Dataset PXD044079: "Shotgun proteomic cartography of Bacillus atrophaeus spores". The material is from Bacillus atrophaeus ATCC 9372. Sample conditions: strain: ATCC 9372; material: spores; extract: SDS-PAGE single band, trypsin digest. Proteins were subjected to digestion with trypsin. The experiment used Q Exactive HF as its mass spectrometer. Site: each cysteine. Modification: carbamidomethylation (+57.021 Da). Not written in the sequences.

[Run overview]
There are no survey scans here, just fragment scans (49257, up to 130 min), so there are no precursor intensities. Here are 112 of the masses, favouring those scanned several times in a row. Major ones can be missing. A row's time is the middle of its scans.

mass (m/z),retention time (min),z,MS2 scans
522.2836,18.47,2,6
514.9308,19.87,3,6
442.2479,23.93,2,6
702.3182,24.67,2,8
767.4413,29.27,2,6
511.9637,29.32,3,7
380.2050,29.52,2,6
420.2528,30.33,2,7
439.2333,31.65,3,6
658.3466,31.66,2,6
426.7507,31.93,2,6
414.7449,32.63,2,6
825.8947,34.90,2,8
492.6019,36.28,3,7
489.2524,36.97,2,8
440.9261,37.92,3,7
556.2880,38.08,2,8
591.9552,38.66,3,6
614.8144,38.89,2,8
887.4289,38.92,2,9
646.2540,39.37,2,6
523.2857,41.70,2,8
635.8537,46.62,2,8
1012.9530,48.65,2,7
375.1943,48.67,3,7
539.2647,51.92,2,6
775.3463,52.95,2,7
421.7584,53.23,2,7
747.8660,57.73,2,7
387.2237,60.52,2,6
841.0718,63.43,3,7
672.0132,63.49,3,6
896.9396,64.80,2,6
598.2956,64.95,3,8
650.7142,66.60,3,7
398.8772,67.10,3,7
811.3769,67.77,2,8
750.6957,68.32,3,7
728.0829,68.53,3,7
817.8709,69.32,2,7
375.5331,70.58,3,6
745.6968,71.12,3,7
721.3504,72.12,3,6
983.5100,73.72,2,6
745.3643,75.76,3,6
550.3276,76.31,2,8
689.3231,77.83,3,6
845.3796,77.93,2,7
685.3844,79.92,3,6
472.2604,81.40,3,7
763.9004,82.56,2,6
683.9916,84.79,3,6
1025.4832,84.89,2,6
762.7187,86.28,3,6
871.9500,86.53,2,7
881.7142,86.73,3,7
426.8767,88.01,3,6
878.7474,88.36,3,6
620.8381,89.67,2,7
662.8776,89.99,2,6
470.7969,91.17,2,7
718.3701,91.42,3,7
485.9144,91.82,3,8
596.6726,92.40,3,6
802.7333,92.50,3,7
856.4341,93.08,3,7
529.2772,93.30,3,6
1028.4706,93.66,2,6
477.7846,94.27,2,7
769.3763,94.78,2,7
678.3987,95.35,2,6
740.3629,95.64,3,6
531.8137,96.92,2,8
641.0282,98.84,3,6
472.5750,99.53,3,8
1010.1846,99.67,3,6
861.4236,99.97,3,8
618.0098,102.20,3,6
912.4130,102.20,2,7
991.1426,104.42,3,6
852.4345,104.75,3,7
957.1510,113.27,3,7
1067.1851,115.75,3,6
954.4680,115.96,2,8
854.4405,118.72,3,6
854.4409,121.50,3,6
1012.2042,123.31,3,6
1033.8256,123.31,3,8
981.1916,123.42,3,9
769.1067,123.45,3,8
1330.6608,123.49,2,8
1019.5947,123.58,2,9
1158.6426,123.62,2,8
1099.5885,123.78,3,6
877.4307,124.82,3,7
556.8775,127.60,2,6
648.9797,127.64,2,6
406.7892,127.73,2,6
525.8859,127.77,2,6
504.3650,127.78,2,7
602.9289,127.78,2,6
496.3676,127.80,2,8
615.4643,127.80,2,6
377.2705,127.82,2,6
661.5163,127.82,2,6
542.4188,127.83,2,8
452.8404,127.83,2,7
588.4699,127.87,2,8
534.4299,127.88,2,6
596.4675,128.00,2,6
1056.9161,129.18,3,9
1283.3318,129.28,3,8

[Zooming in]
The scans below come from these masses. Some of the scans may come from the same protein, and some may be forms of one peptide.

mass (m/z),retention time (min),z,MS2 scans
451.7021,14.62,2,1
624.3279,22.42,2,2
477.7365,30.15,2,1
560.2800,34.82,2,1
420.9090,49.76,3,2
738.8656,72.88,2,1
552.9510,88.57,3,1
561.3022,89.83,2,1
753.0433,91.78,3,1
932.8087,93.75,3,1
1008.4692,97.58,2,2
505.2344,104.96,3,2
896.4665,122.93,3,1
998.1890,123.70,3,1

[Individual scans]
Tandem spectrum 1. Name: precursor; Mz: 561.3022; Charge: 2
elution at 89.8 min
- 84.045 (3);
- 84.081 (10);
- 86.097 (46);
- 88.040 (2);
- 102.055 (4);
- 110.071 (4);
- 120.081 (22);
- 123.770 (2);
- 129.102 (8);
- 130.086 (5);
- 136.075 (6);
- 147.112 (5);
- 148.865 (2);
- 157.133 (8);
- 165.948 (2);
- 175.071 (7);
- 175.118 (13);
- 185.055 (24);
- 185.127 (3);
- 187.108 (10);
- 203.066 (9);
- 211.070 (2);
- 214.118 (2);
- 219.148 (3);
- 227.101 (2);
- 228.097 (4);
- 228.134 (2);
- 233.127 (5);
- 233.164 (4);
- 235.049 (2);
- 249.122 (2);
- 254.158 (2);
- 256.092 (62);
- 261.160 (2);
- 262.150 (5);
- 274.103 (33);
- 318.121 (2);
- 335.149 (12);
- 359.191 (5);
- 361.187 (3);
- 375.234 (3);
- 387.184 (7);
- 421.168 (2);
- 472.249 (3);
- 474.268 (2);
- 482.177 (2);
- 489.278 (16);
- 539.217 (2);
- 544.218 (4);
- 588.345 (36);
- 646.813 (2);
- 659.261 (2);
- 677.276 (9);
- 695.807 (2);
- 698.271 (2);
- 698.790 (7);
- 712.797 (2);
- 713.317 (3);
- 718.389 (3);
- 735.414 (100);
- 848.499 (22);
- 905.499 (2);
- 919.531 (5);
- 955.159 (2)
Candidate sequences:
1) DSAIFVNISR [0.99]
What each peak is:
- 84.045 (3) unassigned;
- 84.081 (10) unassigned;
- 86.097 (46) imm. L/I;
- 88.040 (2) a1+;
- 102.055 (4) unassigned;
- 110.071 (4) unassigned;
- 120.081 (22) imm. F;
- 123.770 (2) unassigned;
- 129.102 (8) unassigned;
- 130.086 (5) unassigned;
- 136.075 (6) unassigned;
- 147.112 (5) unassigned;
- 148.865 (2) unassigned;
- 157.133 (8) internal AI-CO;
- 165.948 (2) unassigned;
- 175.071 (7) a2+;
- 175.118 (13) y1+;
- 185.055 (24) b2-H2O+;
- 185.127 (3) internal AI;
- 187.108 (10) unassigned;
- 203.066 (9) b2+;
- 211.070 (2) unassigned;
- 214.118 (2) internal VN;
- 219.148 (3) unassigned;
- 227.101 (2) unassigned;
- 228.097 (4) unassigned;
- 228.134 (2) internal NI;
- 233.127 (5) unassigned;
- 233.164 (4) internal IF-CO;
- 235.049 (2) unassigned;
- 249.122 (2) unassigned;
- 254.158 (2) unassigned;
- 256.092 (62) b3-H2O+;
- 261.160 (2) internal IF;
- 262.150 (5) y2+;
- 274.103 (33) b3+;
- 318.121 (2) unassigned;
- 335.149 (12) unassigned;
- 359.191 (5) a4+;
- 361.187 (3) internal FVN;
- 375.234 (3) y3+;
- 387.184 (7) b4+;
- 421.168 (2) unassigned;
- 472.249 (3) y4-NH3+;
- 474.268 (2) internal IFVN;
- 482.177 (2) unassigned;
- 489.278 (16) y4+;
- 539.217 (2) unassigned;
- 544.218 (4) unassigned;
- 588.345 (36) y5+;
- 646.813 (2) unassigned;
- 659.261 (2) unassigned;
- 677.276 (9) unassigned;
- 695.807 (2) unassigned;
- 698.271 (2) unassigned;
- 698.790 (7) unassigned;
- 712.797 (2) unassigned;
- 713.317 (3) unassigned;
- 718.389 (3) y6-NH3+;
- 735.414 (100) y6+;
- 848.499 (22) y7+;
- 905.499 (2) unassigned;
- 919.531 (5) y8+;
- 955.159 (2) unassigned

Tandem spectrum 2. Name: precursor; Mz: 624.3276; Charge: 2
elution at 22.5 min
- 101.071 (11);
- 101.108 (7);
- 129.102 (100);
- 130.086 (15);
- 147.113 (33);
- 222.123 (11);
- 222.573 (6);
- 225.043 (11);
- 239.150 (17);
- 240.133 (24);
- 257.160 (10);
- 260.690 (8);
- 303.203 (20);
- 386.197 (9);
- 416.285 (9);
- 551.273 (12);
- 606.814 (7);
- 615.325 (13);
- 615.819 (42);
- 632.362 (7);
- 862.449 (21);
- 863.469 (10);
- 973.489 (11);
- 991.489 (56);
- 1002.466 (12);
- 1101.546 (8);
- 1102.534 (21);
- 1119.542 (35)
Candidate sequences:
1) KQETEESIGVK [0.99]
What each peak is:
- 101.071 (11) imm. Q;
- 101.108 (7) a1+;
- 129.102 (100) y1-H2O+;
- 130.086 (15) y1-NH3+;
- 147.113 (33) y1+;
- 222.123 (11) unassigned;
- 222.573 (6) unassigned;
- 225.043 (11) unassigned;
- 239.150 (17) b2-H2O+;
- 240.133 (24) b2-NH3+;
- 257.160 (10) b2+;
- 260.690 (8) unassigned;
- 303.203 (20) y3+;
- 386.197 (9) b3+;
- 416.285 (9) y4+;
- 551.273 (12) b10++;
- 606.814 (7) unassigned;
- 615.325 (13) p-H2O++;
- 615.819 (42) p-NH3++;
- 632.362 (7) y6+;
- 862.449 (21) y8+;
- 863.469 (10) unassigned;
- 973.489 (11) y9-H2O+;
- 991.489 (56) y9+;
- 1002.466 (12) b9+;
- 1101.546 (8) b10+;
- 1102.534 (21) y10-NH3+;
- 1119.542 (35) y10+

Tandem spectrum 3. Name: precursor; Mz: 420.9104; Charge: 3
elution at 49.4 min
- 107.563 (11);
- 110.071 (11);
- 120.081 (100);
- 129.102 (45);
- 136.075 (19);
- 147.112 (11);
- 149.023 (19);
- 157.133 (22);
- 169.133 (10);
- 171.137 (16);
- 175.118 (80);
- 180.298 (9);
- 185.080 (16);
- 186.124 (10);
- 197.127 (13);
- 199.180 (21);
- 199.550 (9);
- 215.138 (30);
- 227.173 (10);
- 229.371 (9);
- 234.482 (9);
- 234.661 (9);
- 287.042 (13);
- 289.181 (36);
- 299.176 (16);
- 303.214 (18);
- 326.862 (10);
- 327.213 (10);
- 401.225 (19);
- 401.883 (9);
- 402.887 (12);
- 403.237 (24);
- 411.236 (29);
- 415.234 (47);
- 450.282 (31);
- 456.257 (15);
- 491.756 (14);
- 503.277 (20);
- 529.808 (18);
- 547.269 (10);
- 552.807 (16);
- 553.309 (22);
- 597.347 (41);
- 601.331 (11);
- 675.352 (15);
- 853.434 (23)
Candidate sequences:
1) RVAELDRFVR [0.99]
What each peak is:
- 107.563 (11) unassigned;
- 110.071 (11) unassigned;
- 120.081 (100) b2-NH3++;
- 129.102 (45) unassigned;
- 136.075 (19) unassigned;
- 147.112 (11) unassigned;
- 149.023 (19) unassigned;
- 157.133 (22) unassigned;
- 169.133 (10) unassigned;
- 171.137 (16) unassigned;
- 175.118 (80) y1+;
- 180.298 (9) unassigned;
- 185.080 (16) unassigned;
- 186.124 (10) unassigned;
- 197.127 (13) unassigned;
- 199.180 (21) unassigned;
- 199.550 (9) unassigned;
- 215.138 (30) unassigned;
- 227.173 (10) unassigned;
- 229.371 (9) unassigned;
- 234.482 (9) unassigned;
- 234.661 (9) unassigned;
- 287.042 (13) unassigned;
- 289.181 (36) y4++;
- 299.176 (16) unassigned;
- 303.214 (18) unassigned;
- 326.862 (10) unassigned;
- 327.213 (10) b3+;
- 401.225 (19) unassigned;
- 401.883 (9) unassigned;
- 402.887 (12) unassigned;
- 403.237 (24) y6++;
- 411.236 (29) unassigned;
- 415.234 (47) p-NH3+++;
- 450.282 (31) unassigned;
- 456.257 (15) b4+;
- 491.756 (14) unassigned;
- 503.277 (20) y8++;
- 529.808 (18) unassigned;
- 547.269 (10) unassigned;
- 552.807 (16) y9++;
- 553.309 (22) y9++ M+1;
- 597.347 (41) unassigned;
- 601.331 (11) unassigned;
- 675.352 (15) y5-NH3+;
- 853.434 (23) unassigned

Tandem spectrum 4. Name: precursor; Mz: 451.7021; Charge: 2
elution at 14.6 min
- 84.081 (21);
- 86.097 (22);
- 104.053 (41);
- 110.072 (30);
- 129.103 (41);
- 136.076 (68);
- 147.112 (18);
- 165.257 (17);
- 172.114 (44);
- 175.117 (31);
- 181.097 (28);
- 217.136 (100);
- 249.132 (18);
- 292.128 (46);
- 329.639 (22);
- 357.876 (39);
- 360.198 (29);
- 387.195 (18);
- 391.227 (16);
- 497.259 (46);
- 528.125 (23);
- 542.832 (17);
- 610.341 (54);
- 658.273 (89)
Candidate sequences:
1) MIGEHCR [0.65]
What each peak is:
- 84.081 (21) unassigned;
- 86.097 (22) imm. L/I;
- 104.053 (41) imm. M;
- 110.072 (30) imm. H;
- 129.103 (41) unassigned;
- 136.076 (68) unassigned;
- 147.112 (18) unassigned;
- 165.257 (17) unassigned;
- 172.114 (44) unassigned;
- 175.117 (31) y1+;
- 181.097 (28) unassigned;
- 217.136 (100) a2+;
- 249.132 (18) unassigned;
- 292.128 (46) y4-H2O++;
- 329.639 (22) y5++;
- 357.876 (39) unassigned;
- 360.198 (29) unassigned;
- 387.195 (18) unassigned;
- 391.227 (16) unassigned;
- 497.259 (46) unassigned;
- 528.125 (23) unassigned;
- 542.832 (17) unassigned;
- 610.341 (54) unassigned;
- 658.273 (89) y5+

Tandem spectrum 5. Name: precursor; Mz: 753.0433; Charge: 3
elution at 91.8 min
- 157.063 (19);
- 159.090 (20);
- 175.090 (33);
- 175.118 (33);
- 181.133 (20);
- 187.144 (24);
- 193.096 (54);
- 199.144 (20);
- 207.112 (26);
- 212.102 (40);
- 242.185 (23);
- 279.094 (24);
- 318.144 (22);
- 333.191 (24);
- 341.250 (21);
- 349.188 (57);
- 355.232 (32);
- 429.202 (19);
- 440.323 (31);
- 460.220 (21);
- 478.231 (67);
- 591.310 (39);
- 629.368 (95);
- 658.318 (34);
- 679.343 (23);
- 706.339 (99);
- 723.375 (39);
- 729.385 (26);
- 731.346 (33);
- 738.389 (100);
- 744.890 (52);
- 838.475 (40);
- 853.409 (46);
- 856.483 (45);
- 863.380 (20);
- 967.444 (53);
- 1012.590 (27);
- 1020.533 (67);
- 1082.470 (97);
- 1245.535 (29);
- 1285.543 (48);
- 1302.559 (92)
Candidate sequences:
1) LKVVSNQSVGYDNFDIEAMK [0.99]
What each peak is:
- 157.063 (19) unassigned;
- 159.090 (20) unassigned;
- 175.090 (33) unassigned;
- 175.118 (33) unassigned;
- 181.133 (20) unassigned;
- 187.144 (24) unassigned;
- 193.096 (54) unassigned;
- 199.144 (20) internal VV;
- 207.112 (26) unassigned;
- 212.102 (40) unassigned;
- 242.185 (23) b2+;
- 279.094 (24) internal YD;
- 318.144 (22) unassigned;
- 333.191 (24) unassigned;
- 341.250 (21) b3+;
- 349.188 (57) y3+;
- 355.232 (32) unassigned;
- 429.202 (19) unassigned;
- 440.323 (31) b4+;
- 460.220 (21) y4-H2O+;
- 478.231 (67) y4+;
- 591.310 (39) y5+;
- 629.368 (95) unassigned;
- 658.318 (34) unassigned;
- 679.343 (23) unassigned;
- 706.339 (99) y6+;
- 723.375 (39) unassigned;
- 729.385 (26) unassigned;
- 731.346 (33) unassigned;
- 738.389 (100) unassigned;
- 744.890 (52) unassigned;
- 838.475 (40) b8-H2O+;
- 853.409 (46) y7+;
- 856.483 (45) b8+;
- 863.380 (20) unassigned;
- 967.444 (53) y8+;
- 1012.590 (27) b10+;
- 1020.533 (67) unassigned;
- 1082.470 (97) y9+;
- 1245.535 (29) y10+;
- 1285.543 (48) y11-NH3+;
- 1302.559 (92) y11+

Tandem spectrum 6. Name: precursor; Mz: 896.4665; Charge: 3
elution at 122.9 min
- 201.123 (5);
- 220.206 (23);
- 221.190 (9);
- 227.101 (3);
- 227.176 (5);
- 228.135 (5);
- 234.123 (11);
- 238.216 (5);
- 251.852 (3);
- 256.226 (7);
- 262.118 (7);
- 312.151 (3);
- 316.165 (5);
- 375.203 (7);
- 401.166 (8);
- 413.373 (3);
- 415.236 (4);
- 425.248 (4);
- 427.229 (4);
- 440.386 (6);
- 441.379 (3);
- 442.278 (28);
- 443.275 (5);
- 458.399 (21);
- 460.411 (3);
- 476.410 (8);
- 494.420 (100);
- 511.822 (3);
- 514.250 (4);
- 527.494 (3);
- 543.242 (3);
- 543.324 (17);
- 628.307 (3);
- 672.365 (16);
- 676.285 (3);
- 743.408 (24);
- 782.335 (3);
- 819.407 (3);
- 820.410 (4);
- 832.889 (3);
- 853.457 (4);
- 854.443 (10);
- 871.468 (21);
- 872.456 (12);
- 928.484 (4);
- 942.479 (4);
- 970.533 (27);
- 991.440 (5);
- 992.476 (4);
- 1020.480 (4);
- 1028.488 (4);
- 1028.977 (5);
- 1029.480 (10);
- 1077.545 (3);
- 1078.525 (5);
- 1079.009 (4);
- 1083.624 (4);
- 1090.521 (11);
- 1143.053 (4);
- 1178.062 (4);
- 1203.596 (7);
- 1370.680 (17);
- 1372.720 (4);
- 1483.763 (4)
Candidate sequences: none found

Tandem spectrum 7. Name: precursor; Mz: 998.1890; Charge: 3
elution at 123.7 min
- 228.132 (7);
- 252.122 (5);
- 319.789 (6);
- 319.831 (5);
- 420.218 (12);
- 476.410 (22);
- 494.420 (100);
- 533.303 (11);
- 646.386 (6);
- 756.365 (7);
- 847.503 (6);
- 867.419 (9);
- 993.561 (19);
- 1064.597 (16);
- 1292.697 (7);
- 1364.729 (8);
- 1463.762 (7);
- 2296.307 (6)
Candidate sequences:
1) NIVGTHTPYTLDDTVADLAFSLILSSAR isolated at M+2 [0.90]
What each peak is:
- 228.132 (7) b2+;
- 252.122 (5) unassigned;
- 319.789 (6) unassigned;
- 319.831 (5) unassigned;
- 420.218 (12) y4+;
- 476.410 (22) unassigned;
- 494.420 (100) unassigned;
- 533.303 (11) y5+;
- 646.386 (6) y6+;
- 756.365 (7) b14-NH3++;
- 847.503 (6) unassigned;
- 867.419 (9) unassigned;
- 993.561 (19) y9+;
- 1064.597 (16) y10+;
- 1292.697 (7) y12+;
- 1364.729 (8) unassigned;
- 1463.762 (7) unassigned;
- 2296.307 (6) unassigned

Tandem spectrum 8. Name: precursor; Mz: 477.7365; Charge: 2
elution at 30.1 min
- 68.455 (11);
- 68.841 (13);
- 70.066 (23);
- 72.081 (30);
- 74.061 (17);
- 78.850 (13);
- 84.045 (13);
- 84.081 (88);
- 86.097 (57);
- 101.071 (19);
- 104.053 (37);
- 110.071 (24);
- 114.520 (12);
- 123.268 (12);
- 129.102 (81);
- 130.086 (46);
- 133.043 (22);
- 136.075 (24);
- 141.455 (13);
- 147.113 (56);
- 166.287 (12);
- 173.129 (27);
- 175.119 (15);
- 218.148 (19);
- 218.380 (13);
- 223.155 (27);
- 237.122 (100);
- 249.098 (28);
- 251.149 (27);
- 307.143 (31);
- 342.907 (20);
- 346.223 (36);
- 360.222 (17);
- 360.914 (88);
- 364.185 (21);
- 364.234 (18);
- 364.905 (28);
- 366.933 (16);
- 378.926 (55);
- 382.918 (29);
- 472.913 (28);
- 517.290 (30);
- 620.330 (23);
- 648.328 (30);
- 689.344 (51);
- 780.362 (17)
Candidate sequences:
1) VRFNMCK [0.90]
What each peak is:
- 68.455 (11) unassigned;
- 68.841 (13) unassigned;
- 70.066 (23) unassigned;
- 72.081 (30) imm. V;
- 74.061 (17) unassigned;
- 78.850 (13) unassigned;
- 84.045 (13) unassigned;
- 84.081 (88) imm. K-NH3;
- 86.097 (57) unassigned;
- 101.071 (19) unassigned;
- 104.053 (37) imm. M;
- 110.071 (24) unassigned;
- 114.520 (12) unassigned;
- 123.268 (12) unassigned;
- 129.102 (81) y1-H2O+;
- 130.086 (46) y1-NH3+;
- 133.043 (22) imm. C(cam);
- 136.075 (24) unassigned;
- 141.455 (13) unassigned;
- 147.113 (56) y1+;
- 166.287 (12) unassigned;
- 173.129 (27) unassigned;
- 175.119 (15) unassigned;
- 218.148 (19) unassigned;
- 218.380 (13) unassigned;
- 223.155 (27) unassigned;
- 237.122 (100) unassigned;
- 249.098 (28) unassigned;
- 251.149 (27) unassigned;
- 307.143 (31) y2+;
- 342.907 (20) unassigned;
- 346.223 (36) unassigned;
- 360.222 (17) unassigned;
- 360.914 (88) unassigned;
- 364.185 (21) unassigned;
- 364.234 (18) unassigned;
- 364.905 (28) unassigned;
- 366.933 (16) unassigned;
- 378.926 (55) unassigned;
- 382.918 (29) unassigned;
- 472.913 (28) unassigned;
- 517.290 (30) b4+;
- 620.330 (23) a5+;
- 648.328 (30) b5+;
- 689.344 (51) unassigned;
- 780.362 (17) unassigned

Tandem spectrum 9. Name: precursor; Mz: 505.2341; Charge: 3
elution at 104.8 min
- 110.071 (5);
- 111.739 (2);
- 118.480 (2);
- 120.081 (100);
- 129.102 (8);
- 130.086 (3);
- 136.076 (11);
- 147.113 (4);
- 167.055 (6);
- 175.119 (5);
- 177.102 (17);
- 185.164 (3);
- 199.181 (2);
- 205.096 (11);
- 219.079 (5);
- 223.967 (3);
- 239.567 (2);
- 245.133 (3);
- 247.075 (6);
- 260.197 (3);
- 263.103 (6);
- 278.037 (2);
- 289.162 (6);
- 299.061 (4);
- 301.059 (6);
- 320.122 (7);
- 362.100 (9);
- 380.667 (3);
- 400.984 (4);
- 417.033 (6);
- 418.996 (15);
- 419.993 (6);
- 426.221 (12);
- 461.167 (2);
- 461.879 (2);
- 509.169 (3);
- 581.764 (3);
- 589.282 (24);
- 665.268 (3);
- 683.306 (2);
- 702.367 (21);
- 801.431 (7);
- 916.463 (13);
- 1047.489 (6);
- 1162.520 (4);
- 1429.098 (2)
Candidate sequences:
1) FGFDMDVLYHNR [0.99]
What each peak is:
- 110.071 (5) imm. H;
- 111.739 (2) unassigned;
- 118.480 (2) unassigned;
- 120.081 (100) imm. F;
- 129.102 (8) unassigned;
- 130.086 (3) unassigned;
- 136.076 (11) imm. Y;
- 147.113 (4) unassigned;
- 167.055 (6) unassigned;
- 175.119 (5) y1+;
- 177.102 (17) a2+;
- 185.164 (3) unassigned;
- 199.181 (2) unassigned;
- 205.096 (11) b2+;
- 219.079 (5) internal DM-CO;
- 223.967 (3) unassigned;
- 239.567 (2) unassigned;
- 245.133 (3) unassigned;
- 247.075 (6) internal DM;
- 260.197 (3) unassigned;
- 263.103 (6) internal FD;
- 278.037 (2) unassigned;
- 289.162 (6) y2+;
- 299.061 (4) unassigned;
- 301.059 (6) unassigned;
- 320.122 (7) internal GFD;
- 362.100 (9) internal DMD;
- 380.667 (3) unassigned;
- 400.984 (4) unassigned;
- 417.033 (6) unassigned;
- 418.996 (15) unassigned;
- 419.993 (6) unassigned;
- 426.221 (12) y3+;
- 461.167 (2) internal DMDV;
- 461.879 (2) unassigned;
- 509.169 (3) internal FDMD;
- 581.764 (3) y9++;
- 589.282 (24) y4+;
- 665.268 (3) unassigned;
- 683.306 (2) unassigned;
- 702.367 (21) y5+;
- 801.431 (7) y6+;
- 916.463 (13) y7+;
- 1047.489 (6) y8+;
- 1162.520 (4) y9+;
- 1429.098 (2) unassigned

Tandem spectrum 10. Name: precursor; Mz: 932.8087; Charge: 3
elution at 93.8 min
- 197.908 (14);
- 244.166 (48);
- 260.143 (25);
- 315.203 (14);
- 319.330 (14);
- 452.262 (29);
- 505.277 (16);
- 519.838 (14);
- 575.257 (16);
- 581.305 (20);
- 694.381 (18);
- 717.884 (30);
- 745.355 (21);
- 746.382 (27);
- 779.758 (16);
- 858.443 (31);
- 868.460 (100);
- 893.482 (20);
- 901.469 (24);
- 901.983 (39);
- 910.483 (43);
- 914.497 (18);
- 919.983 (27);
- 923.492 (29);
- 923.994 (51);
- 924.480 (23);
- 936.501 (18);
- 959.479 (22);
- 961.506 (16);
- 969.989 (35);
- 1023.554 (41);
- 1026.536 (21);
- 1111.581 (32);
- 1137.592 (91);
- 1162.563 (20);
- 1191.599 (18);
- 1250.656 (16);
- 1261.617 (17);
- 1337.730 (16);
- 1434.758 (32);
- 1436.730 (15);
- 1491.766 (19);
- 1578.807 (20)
Candidate sequences:
1) MKDAEGLLTTGTSGPSINSELLEHAPK [0.99]
What each peak is:
- 197.908 (14) unassigned;
- 244.166 (48) y2+;
- 260.143 (25) b2+;
- 315.203 (14) y3+;
- 319.330 (14) unassigned;
- 452.262 (29) y4+;
- 505.277 (16) unassigned;
- 519.838 (14) unassigned;
- 575.257 (16) b5+;
- 581.305 (20) y5+;
- 694.381 (18) y6+;
- 717.884 (30) y13++;
- 745.355 (21) b7+;
- 746.382 (27) y14++;
- 779.758 (16) unassigned;
- 858.443 (31) b8+;
- 868.460 (100) unassigned;
- 893.482 (20) unassigned;
- 901.469 (24) unassigned;
- 901.983 (39) unassigned;
- 910.483 (43) unassigned;
- 914.497 (18) unassigned;
- 919.983 (27) unassigned;
- 923.492 (29) unassigned;
- 923.994 (51) unassigned;
- 924.480 (23) unassigned;
- 936.501 (18) y8+;
- 959.479 (22) b9+;
- 961.506 (16) unassigned;
- 969.989 (35) y19++;
- 1023.554 (41) y9+;
- 1026.536 (21) y20++;
- 1111.581 (32) y22++;
- 1137.592 (91) y10+;
- 1162.563 (20) unassigned;
- 1191.599 (18) unassigned;
- 1250.656 (16) y11+;
- 1261.617 (17) unassigned;
- 1337.730 (16) y12+;
- 1434.758 (32) y13+;
- 1436.730 (15) unassigned;
- 1491.766 (19) y14+;
- 1578.807 (20) y15+

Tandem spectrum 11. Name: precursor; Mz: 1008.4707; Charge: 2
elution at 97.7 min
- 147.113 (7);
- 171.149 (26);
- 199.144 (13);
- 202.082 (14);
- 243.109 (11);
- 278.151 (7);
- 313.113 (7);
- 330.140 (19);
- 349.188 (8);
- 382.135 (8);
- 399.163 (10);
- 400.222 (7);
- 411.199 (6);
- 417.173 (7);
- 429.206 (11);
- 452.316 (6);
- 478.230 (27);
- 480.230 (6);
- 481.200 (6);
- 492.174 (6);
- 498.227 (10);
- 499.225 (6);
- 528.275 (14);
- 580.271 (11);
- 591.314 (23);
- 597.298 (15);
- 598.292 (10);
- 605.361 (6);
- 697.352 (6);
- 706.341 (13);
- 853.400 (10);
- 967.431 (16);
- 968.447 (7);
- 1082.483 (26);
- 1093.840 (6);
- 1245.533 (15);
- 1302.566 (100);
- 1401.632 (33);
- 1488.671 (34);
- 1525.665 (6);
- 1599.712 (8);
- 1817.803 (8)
Compared with scan 5, this peptide measures about 241.18 Da lighter. Recurring here: that scan's y3+, y4+, y5+, y6+, y7+, y9+, y10+ and y11+. Moved by the same mass: scan 5's b4+ to 199.144 (b2+ here).
Candidate sequences:
1) VVSNQSVGYDNFDIEAMK [0.99]
What each peak is:
- 147.113 (7) y1+;
- 171.149 (26) a2+;
- 199.144 (13) b2+;
- 202.082 (14) internal SN;
- 243.109 (11) internal NQ;
- 278.151 (7) y2+;
- 313.113 (7) unassigned;
- 330.140 (19) internal SNQ;
- 349.188 (8) y3+;
- 382.135 (8) unassigned;
- 399.163 (10) unassigned;
- 400.222 (7) b4+;
- 411.199 (6) unassigned;
- 417.173 (7) internal SNQS;
- 429.206 (11) internal VSNQ;
- 452.316 (6) unassigned;
- 478.230 (27) y4+;
- 480.230 (6) unassigned;
- 481.200 (6) unassigned;
- 492.174 (6) internal DNFD;
- 498.227 (10) unassigned;
- 499.225 (6) unassigned;
- 528.275 (14) b5+;
- 580.271 (11) unassigned;
- 591.314 (23) y5+;
- 597.298 (15) b6-H2O+;
- 598.292 (10) b6-NH3+;
- 605.361 (6) unassigned;
- 697.352 (6) b7-NH3+;
- 706.341 (13) y6+;
- 853.400 (10) y7+;
- 967.431 (16) unassigned;
- 968.447 (7) unassigned;
- 1082.483 (26) y9+;
- 1093.840 (6) unassigned;
- 1245.533 (15) y10+;
- 1302.566 (100) y11+;
- 1401.632 (33) y12+;
- 1488.671 (34) y13+;
- 1525.665 (6) unassigned;
- 1599.712 (8) y14-NH3+;
- 1817.803 (8) y16+

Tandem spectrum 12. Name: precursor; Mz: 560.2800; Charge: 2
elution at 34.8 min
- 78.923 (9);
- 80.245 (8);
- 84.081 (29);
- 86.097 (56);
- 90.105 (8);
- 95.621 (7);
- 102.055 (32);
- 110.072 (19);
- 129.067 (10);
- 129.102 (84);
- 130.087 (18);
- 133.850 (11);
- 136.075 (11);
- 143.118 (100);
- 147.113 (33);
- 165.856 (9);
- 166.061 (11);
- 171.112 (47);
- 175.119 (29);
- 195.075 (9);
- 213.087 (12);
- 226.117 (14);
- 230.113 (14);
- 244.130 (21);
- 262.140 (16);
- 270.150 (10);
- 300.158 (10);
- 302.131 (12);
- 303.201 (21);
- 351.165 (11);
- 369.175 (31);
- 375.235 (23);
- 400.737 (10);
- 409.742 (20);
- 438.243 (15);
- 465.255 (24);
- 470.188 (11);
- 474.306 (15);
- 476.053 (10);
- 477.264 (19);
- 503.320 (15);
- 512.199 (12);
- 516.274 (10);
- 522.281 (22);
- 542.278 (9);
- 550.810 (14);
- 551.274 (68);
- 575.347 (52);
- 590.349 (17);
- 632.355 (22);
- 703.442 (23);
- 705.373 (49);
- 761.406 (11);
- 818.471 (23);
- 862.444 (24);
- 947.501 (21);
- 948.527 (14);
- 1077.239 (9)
Compared with scan 2, the neutral mass is about 128.10 Da lighter. Recurring here: scan 2's y1+, y3+, y6+ and y8+.
Candidate sequences:
1) QETEESIGVK [0.99]
What each peak is:
- 78.923 (9) unassigned;
- 80.245 (8) unassigned;
- 84.081 (29) imm. K-NH3;
- 86.097 (56) imm. L/I;
- 90.105 (8) unassigned;
- 95.621 (7) unassigned;
- 102.055 (32) imm. E;
- 110.072 (19) unassigned;
- 129.067 (10) unassigned;
- 129.102 (84) y1-H2O+;
- 130.087 (18) y1-NH3+;
- 133.850 (11) unassigned;
- 136.075 (11) unassigned;
- 143.118 (100) unassigned;
- 147.113 (33) y1+;
- 165.856 (9) unassigned;
- 166.061 (11) unassigned;
- 171.112 (47) unassigned;
- 175.119 (29) unassigned;
- 195.075 (9) unassigned;
- 213.087 (12) unassigned;
- 226.117 (14) unassigned;
- 230.113 (14) a2+;
- 244.130 (21) unassigned;
- 262.140 (16) unassigned;
- 270.150 (10) unassigned;
- 300.158 (10) unassigned;
- 302.131 (12) unassigned;
- 303.201 (21) y3+;
- 351.165 (11) unassigned;
- 369.175 (31) unassigned;
- 375.235 (23) unassigned;
- 400.737 (10) unassigned;
- 409.742 (20) unassigned;
- 438.243 (15) unassigned;
- 465.255 (24) unassigned;
- 470.188 (11) b4-H2O+;
- 474.306 (15) unassigned;
- 476.053 (10) unassigned;
- 477.264 (19) unassigned;
- 503.320 (15) y5+;
- 512.199 (12) unassigned;
- 516.274 (10) unassigned;
- 522.281 (22) unassigned;
- 542.278 (9) unassigned;
- 550.810 (14) unassigned;
- 551.274 (68) p-H2O++;
- 575.347 (52) unassigned;
- 590.349 (17) unassigned;
- 632.355 (22) y6+;
- 703.442 (23) unassigned;
- 705.373 (49) unassigned;
- 761.406 (11) y7+;
- 818.471 (23) unassigned;
- 862.444 (24) y8+;
- 947.501 (21) unassigned;
- 948.527 (14) unassigned;
- 1077.239 (9) unassigned
Probably co-isolated: GLEDKTVTVR [z=2] - b2+ (171.112); y1+ (175.119); y3+ (375.235); y4+ (474.306); y5+ (575.347); y6+ (703.442); y7+ (818.471)

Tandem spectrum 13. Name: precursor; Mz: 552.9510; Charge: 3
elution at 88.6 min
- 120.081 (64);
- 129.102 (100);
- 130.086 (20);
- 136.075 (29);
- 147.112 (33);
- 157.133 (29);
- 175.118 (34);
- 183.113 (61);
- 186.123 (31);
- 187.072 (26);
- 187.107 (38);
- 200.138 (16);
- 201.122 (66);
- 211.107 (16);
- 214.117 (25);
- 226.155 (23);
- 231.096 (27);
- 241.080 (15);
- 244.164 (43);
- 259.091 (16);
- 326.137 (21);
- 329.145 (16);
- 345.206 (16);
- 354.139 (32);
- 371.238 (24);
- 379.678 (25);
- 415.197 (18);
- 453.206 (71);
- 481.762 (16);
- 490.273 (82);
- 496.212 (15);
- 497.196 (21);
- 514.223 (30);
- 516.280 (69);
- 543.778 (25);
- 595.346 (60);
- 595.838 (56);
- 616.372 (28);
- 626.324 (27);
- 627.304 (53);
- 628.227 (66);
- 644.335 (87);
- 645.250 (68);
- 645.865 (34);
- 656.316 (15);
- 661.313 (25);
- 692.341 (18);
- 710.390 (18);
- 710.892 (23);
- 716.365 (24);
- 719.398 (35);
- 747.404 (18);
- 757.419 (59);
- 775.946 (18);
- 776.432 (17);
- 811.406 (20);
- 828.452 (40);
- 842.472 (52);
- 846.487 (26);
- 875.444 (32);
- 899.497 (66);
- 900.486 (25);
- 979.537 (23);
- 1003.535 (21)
Candidate sequences:
1) QAAENMIAAIQGNTPK [0.99]
What each peak is:
- 120.081 (64) unassigned;
- 129.102 (100) y1-H2O+;
- 130.086 (20) y1-NH3+;
- 136.075 (29) unassigned;
- 147.112 (33) y1+;
- 157.133 (29) unassigned;
- 175.118 (34) unassigned;
- 183.113 (61) unassigned;
- 186.123 (31) unassigned;
- 187.072 (26) unassigned;
- 187.107 (38) unassigned;
- 200.138 (16) unassigned;
- 201.122 (66) unassigned;
- 211.107 (16) unassigned;
- 214.117 (25) unassigned;
- 226.155 (23) y2-H2O+;
- 231.096 (27) unassigned;
- 241.080 (15) unassigned;
- 244.164 (43) y2+;
- 259.091 (16) unassigned;
- 326.137 (21) unassigned;
- 329.145 (16) unassigned;
- 345.206 (16) unassigned;
- 354.139 (32) unassigned;
- 371.238 (24) unassigned;
- 379.678 (25) unassigned;
- 415.197 (18) unassigned;
- 453.206 (71) unassigned;
- 481.762 (16) unassigned;
- 490.273 (82) unassigned;
- 496.212 (15) b5-H2O+;
- 497.196 (21) b5-NH3+;
- 514.223 (30) b5+;
- 516.280 (69) y5+;
- 543.778 (25) unassigned;
- 595.346 (60) unassigned;
- 595.838 (56) unassigned;
- 616.372 (28) unassigned;
- 626.324 (27) y6-H2O+;
- 627.304 (53) y6-NH3+;
- 628.227 (66) b6-NH3+;
- 644.335 (87) y6+;
- 645.250 (68) unassigned;
- 645.865 (34) unassigned;
- 656.316 (15) unassigned;
- 661.313 (25) unassigned;
- 692.341 (18) unassigned;
- 710.390 (18) unassigned;
- 710.892 (23) unassigned;
- 716.365 (24) unassigned;
- 719.398 (35) unassigned;
- 747.404 (18) unassigned;
- 757.419 (59) y7+;
- 775.946 (18) unassigned;
- 776.432 (17) unassigned;
- 811.406 (20) unassigned;
- 828.452 (40) y8+;
- 842.472 (52) unassigned;
- 846.487 (26) unassigned;
- 875.444 (32) unassigned;
- 899.497 (66) y9+;
- 900.486 (25) unassigned;
- 979.537 (23) unassigned;
- 1003.535 (21) unassigned

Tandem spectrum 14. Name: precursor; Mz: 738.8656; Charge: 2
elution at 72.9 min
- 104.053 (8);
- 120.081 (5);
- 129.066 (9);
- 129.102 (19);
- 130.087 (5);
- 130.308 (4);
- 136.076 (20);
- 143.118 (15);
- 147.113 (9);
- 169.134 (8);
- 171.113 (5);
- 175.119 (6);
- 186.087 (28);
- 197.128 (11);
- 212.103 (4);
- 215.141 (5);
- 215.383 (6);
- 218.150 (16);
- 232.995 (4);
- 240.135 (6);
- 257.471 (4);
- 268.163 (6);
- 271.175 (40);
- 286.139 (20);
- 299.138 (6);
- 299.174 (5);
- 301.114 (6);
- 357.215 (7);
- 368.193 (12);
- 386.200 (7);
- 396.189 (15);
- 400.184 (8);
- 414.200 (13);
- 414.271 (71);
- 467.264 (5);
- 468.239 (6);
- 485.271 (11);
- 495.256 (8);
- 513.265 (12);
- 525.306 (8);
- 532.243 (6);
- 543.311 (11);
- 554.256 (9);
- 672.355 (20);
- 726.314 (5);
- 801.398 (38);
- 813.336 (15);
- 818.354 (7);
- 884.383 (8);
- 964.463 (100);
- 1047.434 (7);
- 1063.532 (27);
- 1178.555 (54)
Candidate sequences:
1) GAGLDVYEEEPVAK [0.99]
What each peak is:
- 104.053 (8) unassigned;
- 120.081 (5) unassigned;
- 129.066 (9) b2+;
- 129.102 (19) y1-H2O+;
- 130.087 (5) y1-NH3+;
- 130.308 (4) unassigned;
- 136.076 (20) imm. Y;
- 143.118 (15) internal GL-CO;
- 147.113 (9) y1+;
- 169.134 (8) internal PV-CO;
- 171.113 (5) internal GL;
- 175.119 (6) unassigned;
- 186.087 (28) b3+;
- 197.128 (11) internal PV;
- 212.103 (4) unassigned;
- 215.141 (5) unassigned;
- 215.383 (6) unassigned;
- 218.150 (16) y2+;
- 232.995 (4) unassigned;
- 240.135 (6) unassigned;
- 257.471 (4) unassigned;
- 268.163 (6) unassigned;
- 271.175 (40) a4+;
- 286.139 (20) internal GLD;
- 299.138 (6) unassigned;
- 299.174 (5) b4+;
- 301.114 (6) unassigned;
- 357.215 (7) unassigned;
- 368.193 (12) unassigned;
- 386.200 (7) unassigned;
- 396.189 (15) b5-H2O+;
- 400.184 (8) unassigned;
- 414.200 (13) b5+;
- 414.271 (71) y4+;
- 467.264 (5) unassigned;
- 468.239 (6) unassigned;
- 485.271 (11) a6+;
- 495.256 (8) b6-H2O+;
- 513.265 (12) b6+;
- 525.306 (8) y5-H2O+;
- 532.243 (6) unassigned;
- 543.311 (11) y5+;
- 554.256 (9) unassigned;
- 672.355 (20) y6+;
- 726.314 (5) unassigned;
- 801.398 (38) y7+;
- 813.336 (15) unassigned;
- 818.354 (7) unassigned;
- 884.383 (8) unassigned;
- 964.463 (100) y8+;
- 1047.434 (7) unassigned;
- 1063.532 (27) y9+;
- 1178.555 (54) y10+

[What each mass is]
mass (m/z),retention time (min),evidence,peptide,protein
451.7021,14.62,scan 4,MIGEHCR (uncertain),"2-hydroxyacid dehydrogenase (A0ABN3ZEP6), if the peptide is right"
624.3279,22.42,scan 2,KQETEESIGVK,2-hydroxyacid dehydrogenase (A0ABN3ZEP6)
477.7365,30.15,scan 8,VRFNMCK,2-hydroxyacid dehydrogenase (A0ABN3ZEP6)
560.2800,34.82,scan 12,QETEESIGVK,2-hydroxyacid dehydrogenase (A0ABN3ZEP6)
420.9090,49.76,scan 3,RVAELDRFVR,2-hydroxyacid dehydrogenase (A0ABN3ZEP6)
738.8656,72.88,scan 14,GAGLDVYEEEPVAK,2-hydroxyacid dehydrogenase (A0ABN3ZEP6)
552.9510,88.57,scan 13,QAAENMIAAIQGNTPK,2-hydroxyacid dehydrogenase (A0ABN3ZEP6)
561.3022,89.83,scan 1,DSAIFVNISR,2-hydroxyacid dehydrogenase (A0ABN3ZEP6)
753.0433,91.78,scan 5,LKVVSNQSVGYDNFDIEAMK,2-hydroxyacid dehydrogenase (A0ABN3ZEP6)
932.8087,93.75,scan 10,MKDAEGLLTTGTSGPSINSELLEHAPK,2-hydroxyacid dehydrogenase (A0ABN3ZEP6)
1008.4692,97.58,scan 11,VVSNQSVGYDNFDIEAMK,2-hydroxyacid dehydrogenase (A0ABN3ZEP6)
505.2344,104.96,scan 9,FGFDMDVLYHNR,2-hydroxyacid dehydrogenase (A0ABN3ZEP6)
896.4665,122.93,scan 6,unknown,-
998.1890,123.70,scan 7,NIVGTHTPYTLDDTVADLAFSLILSSAR isolated at M+2,2-hydroxyacid dehydrogenase (A0ABN3ZEP6)

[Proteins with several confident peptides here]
- Scans 1, 2, 3, 5, 7, 8, 9, 10, 11, 12, 13 and 14: 12 peptides of 2-hydroxyacid dehydrogenase (BATR1942_15240, A0ABN3ZEP6). These scans cover residues 42-88, 91-128, 168-179, 182-192, 230-239, 259-272 and 295-317 of its 324 residues. Scan 4 may belong here too.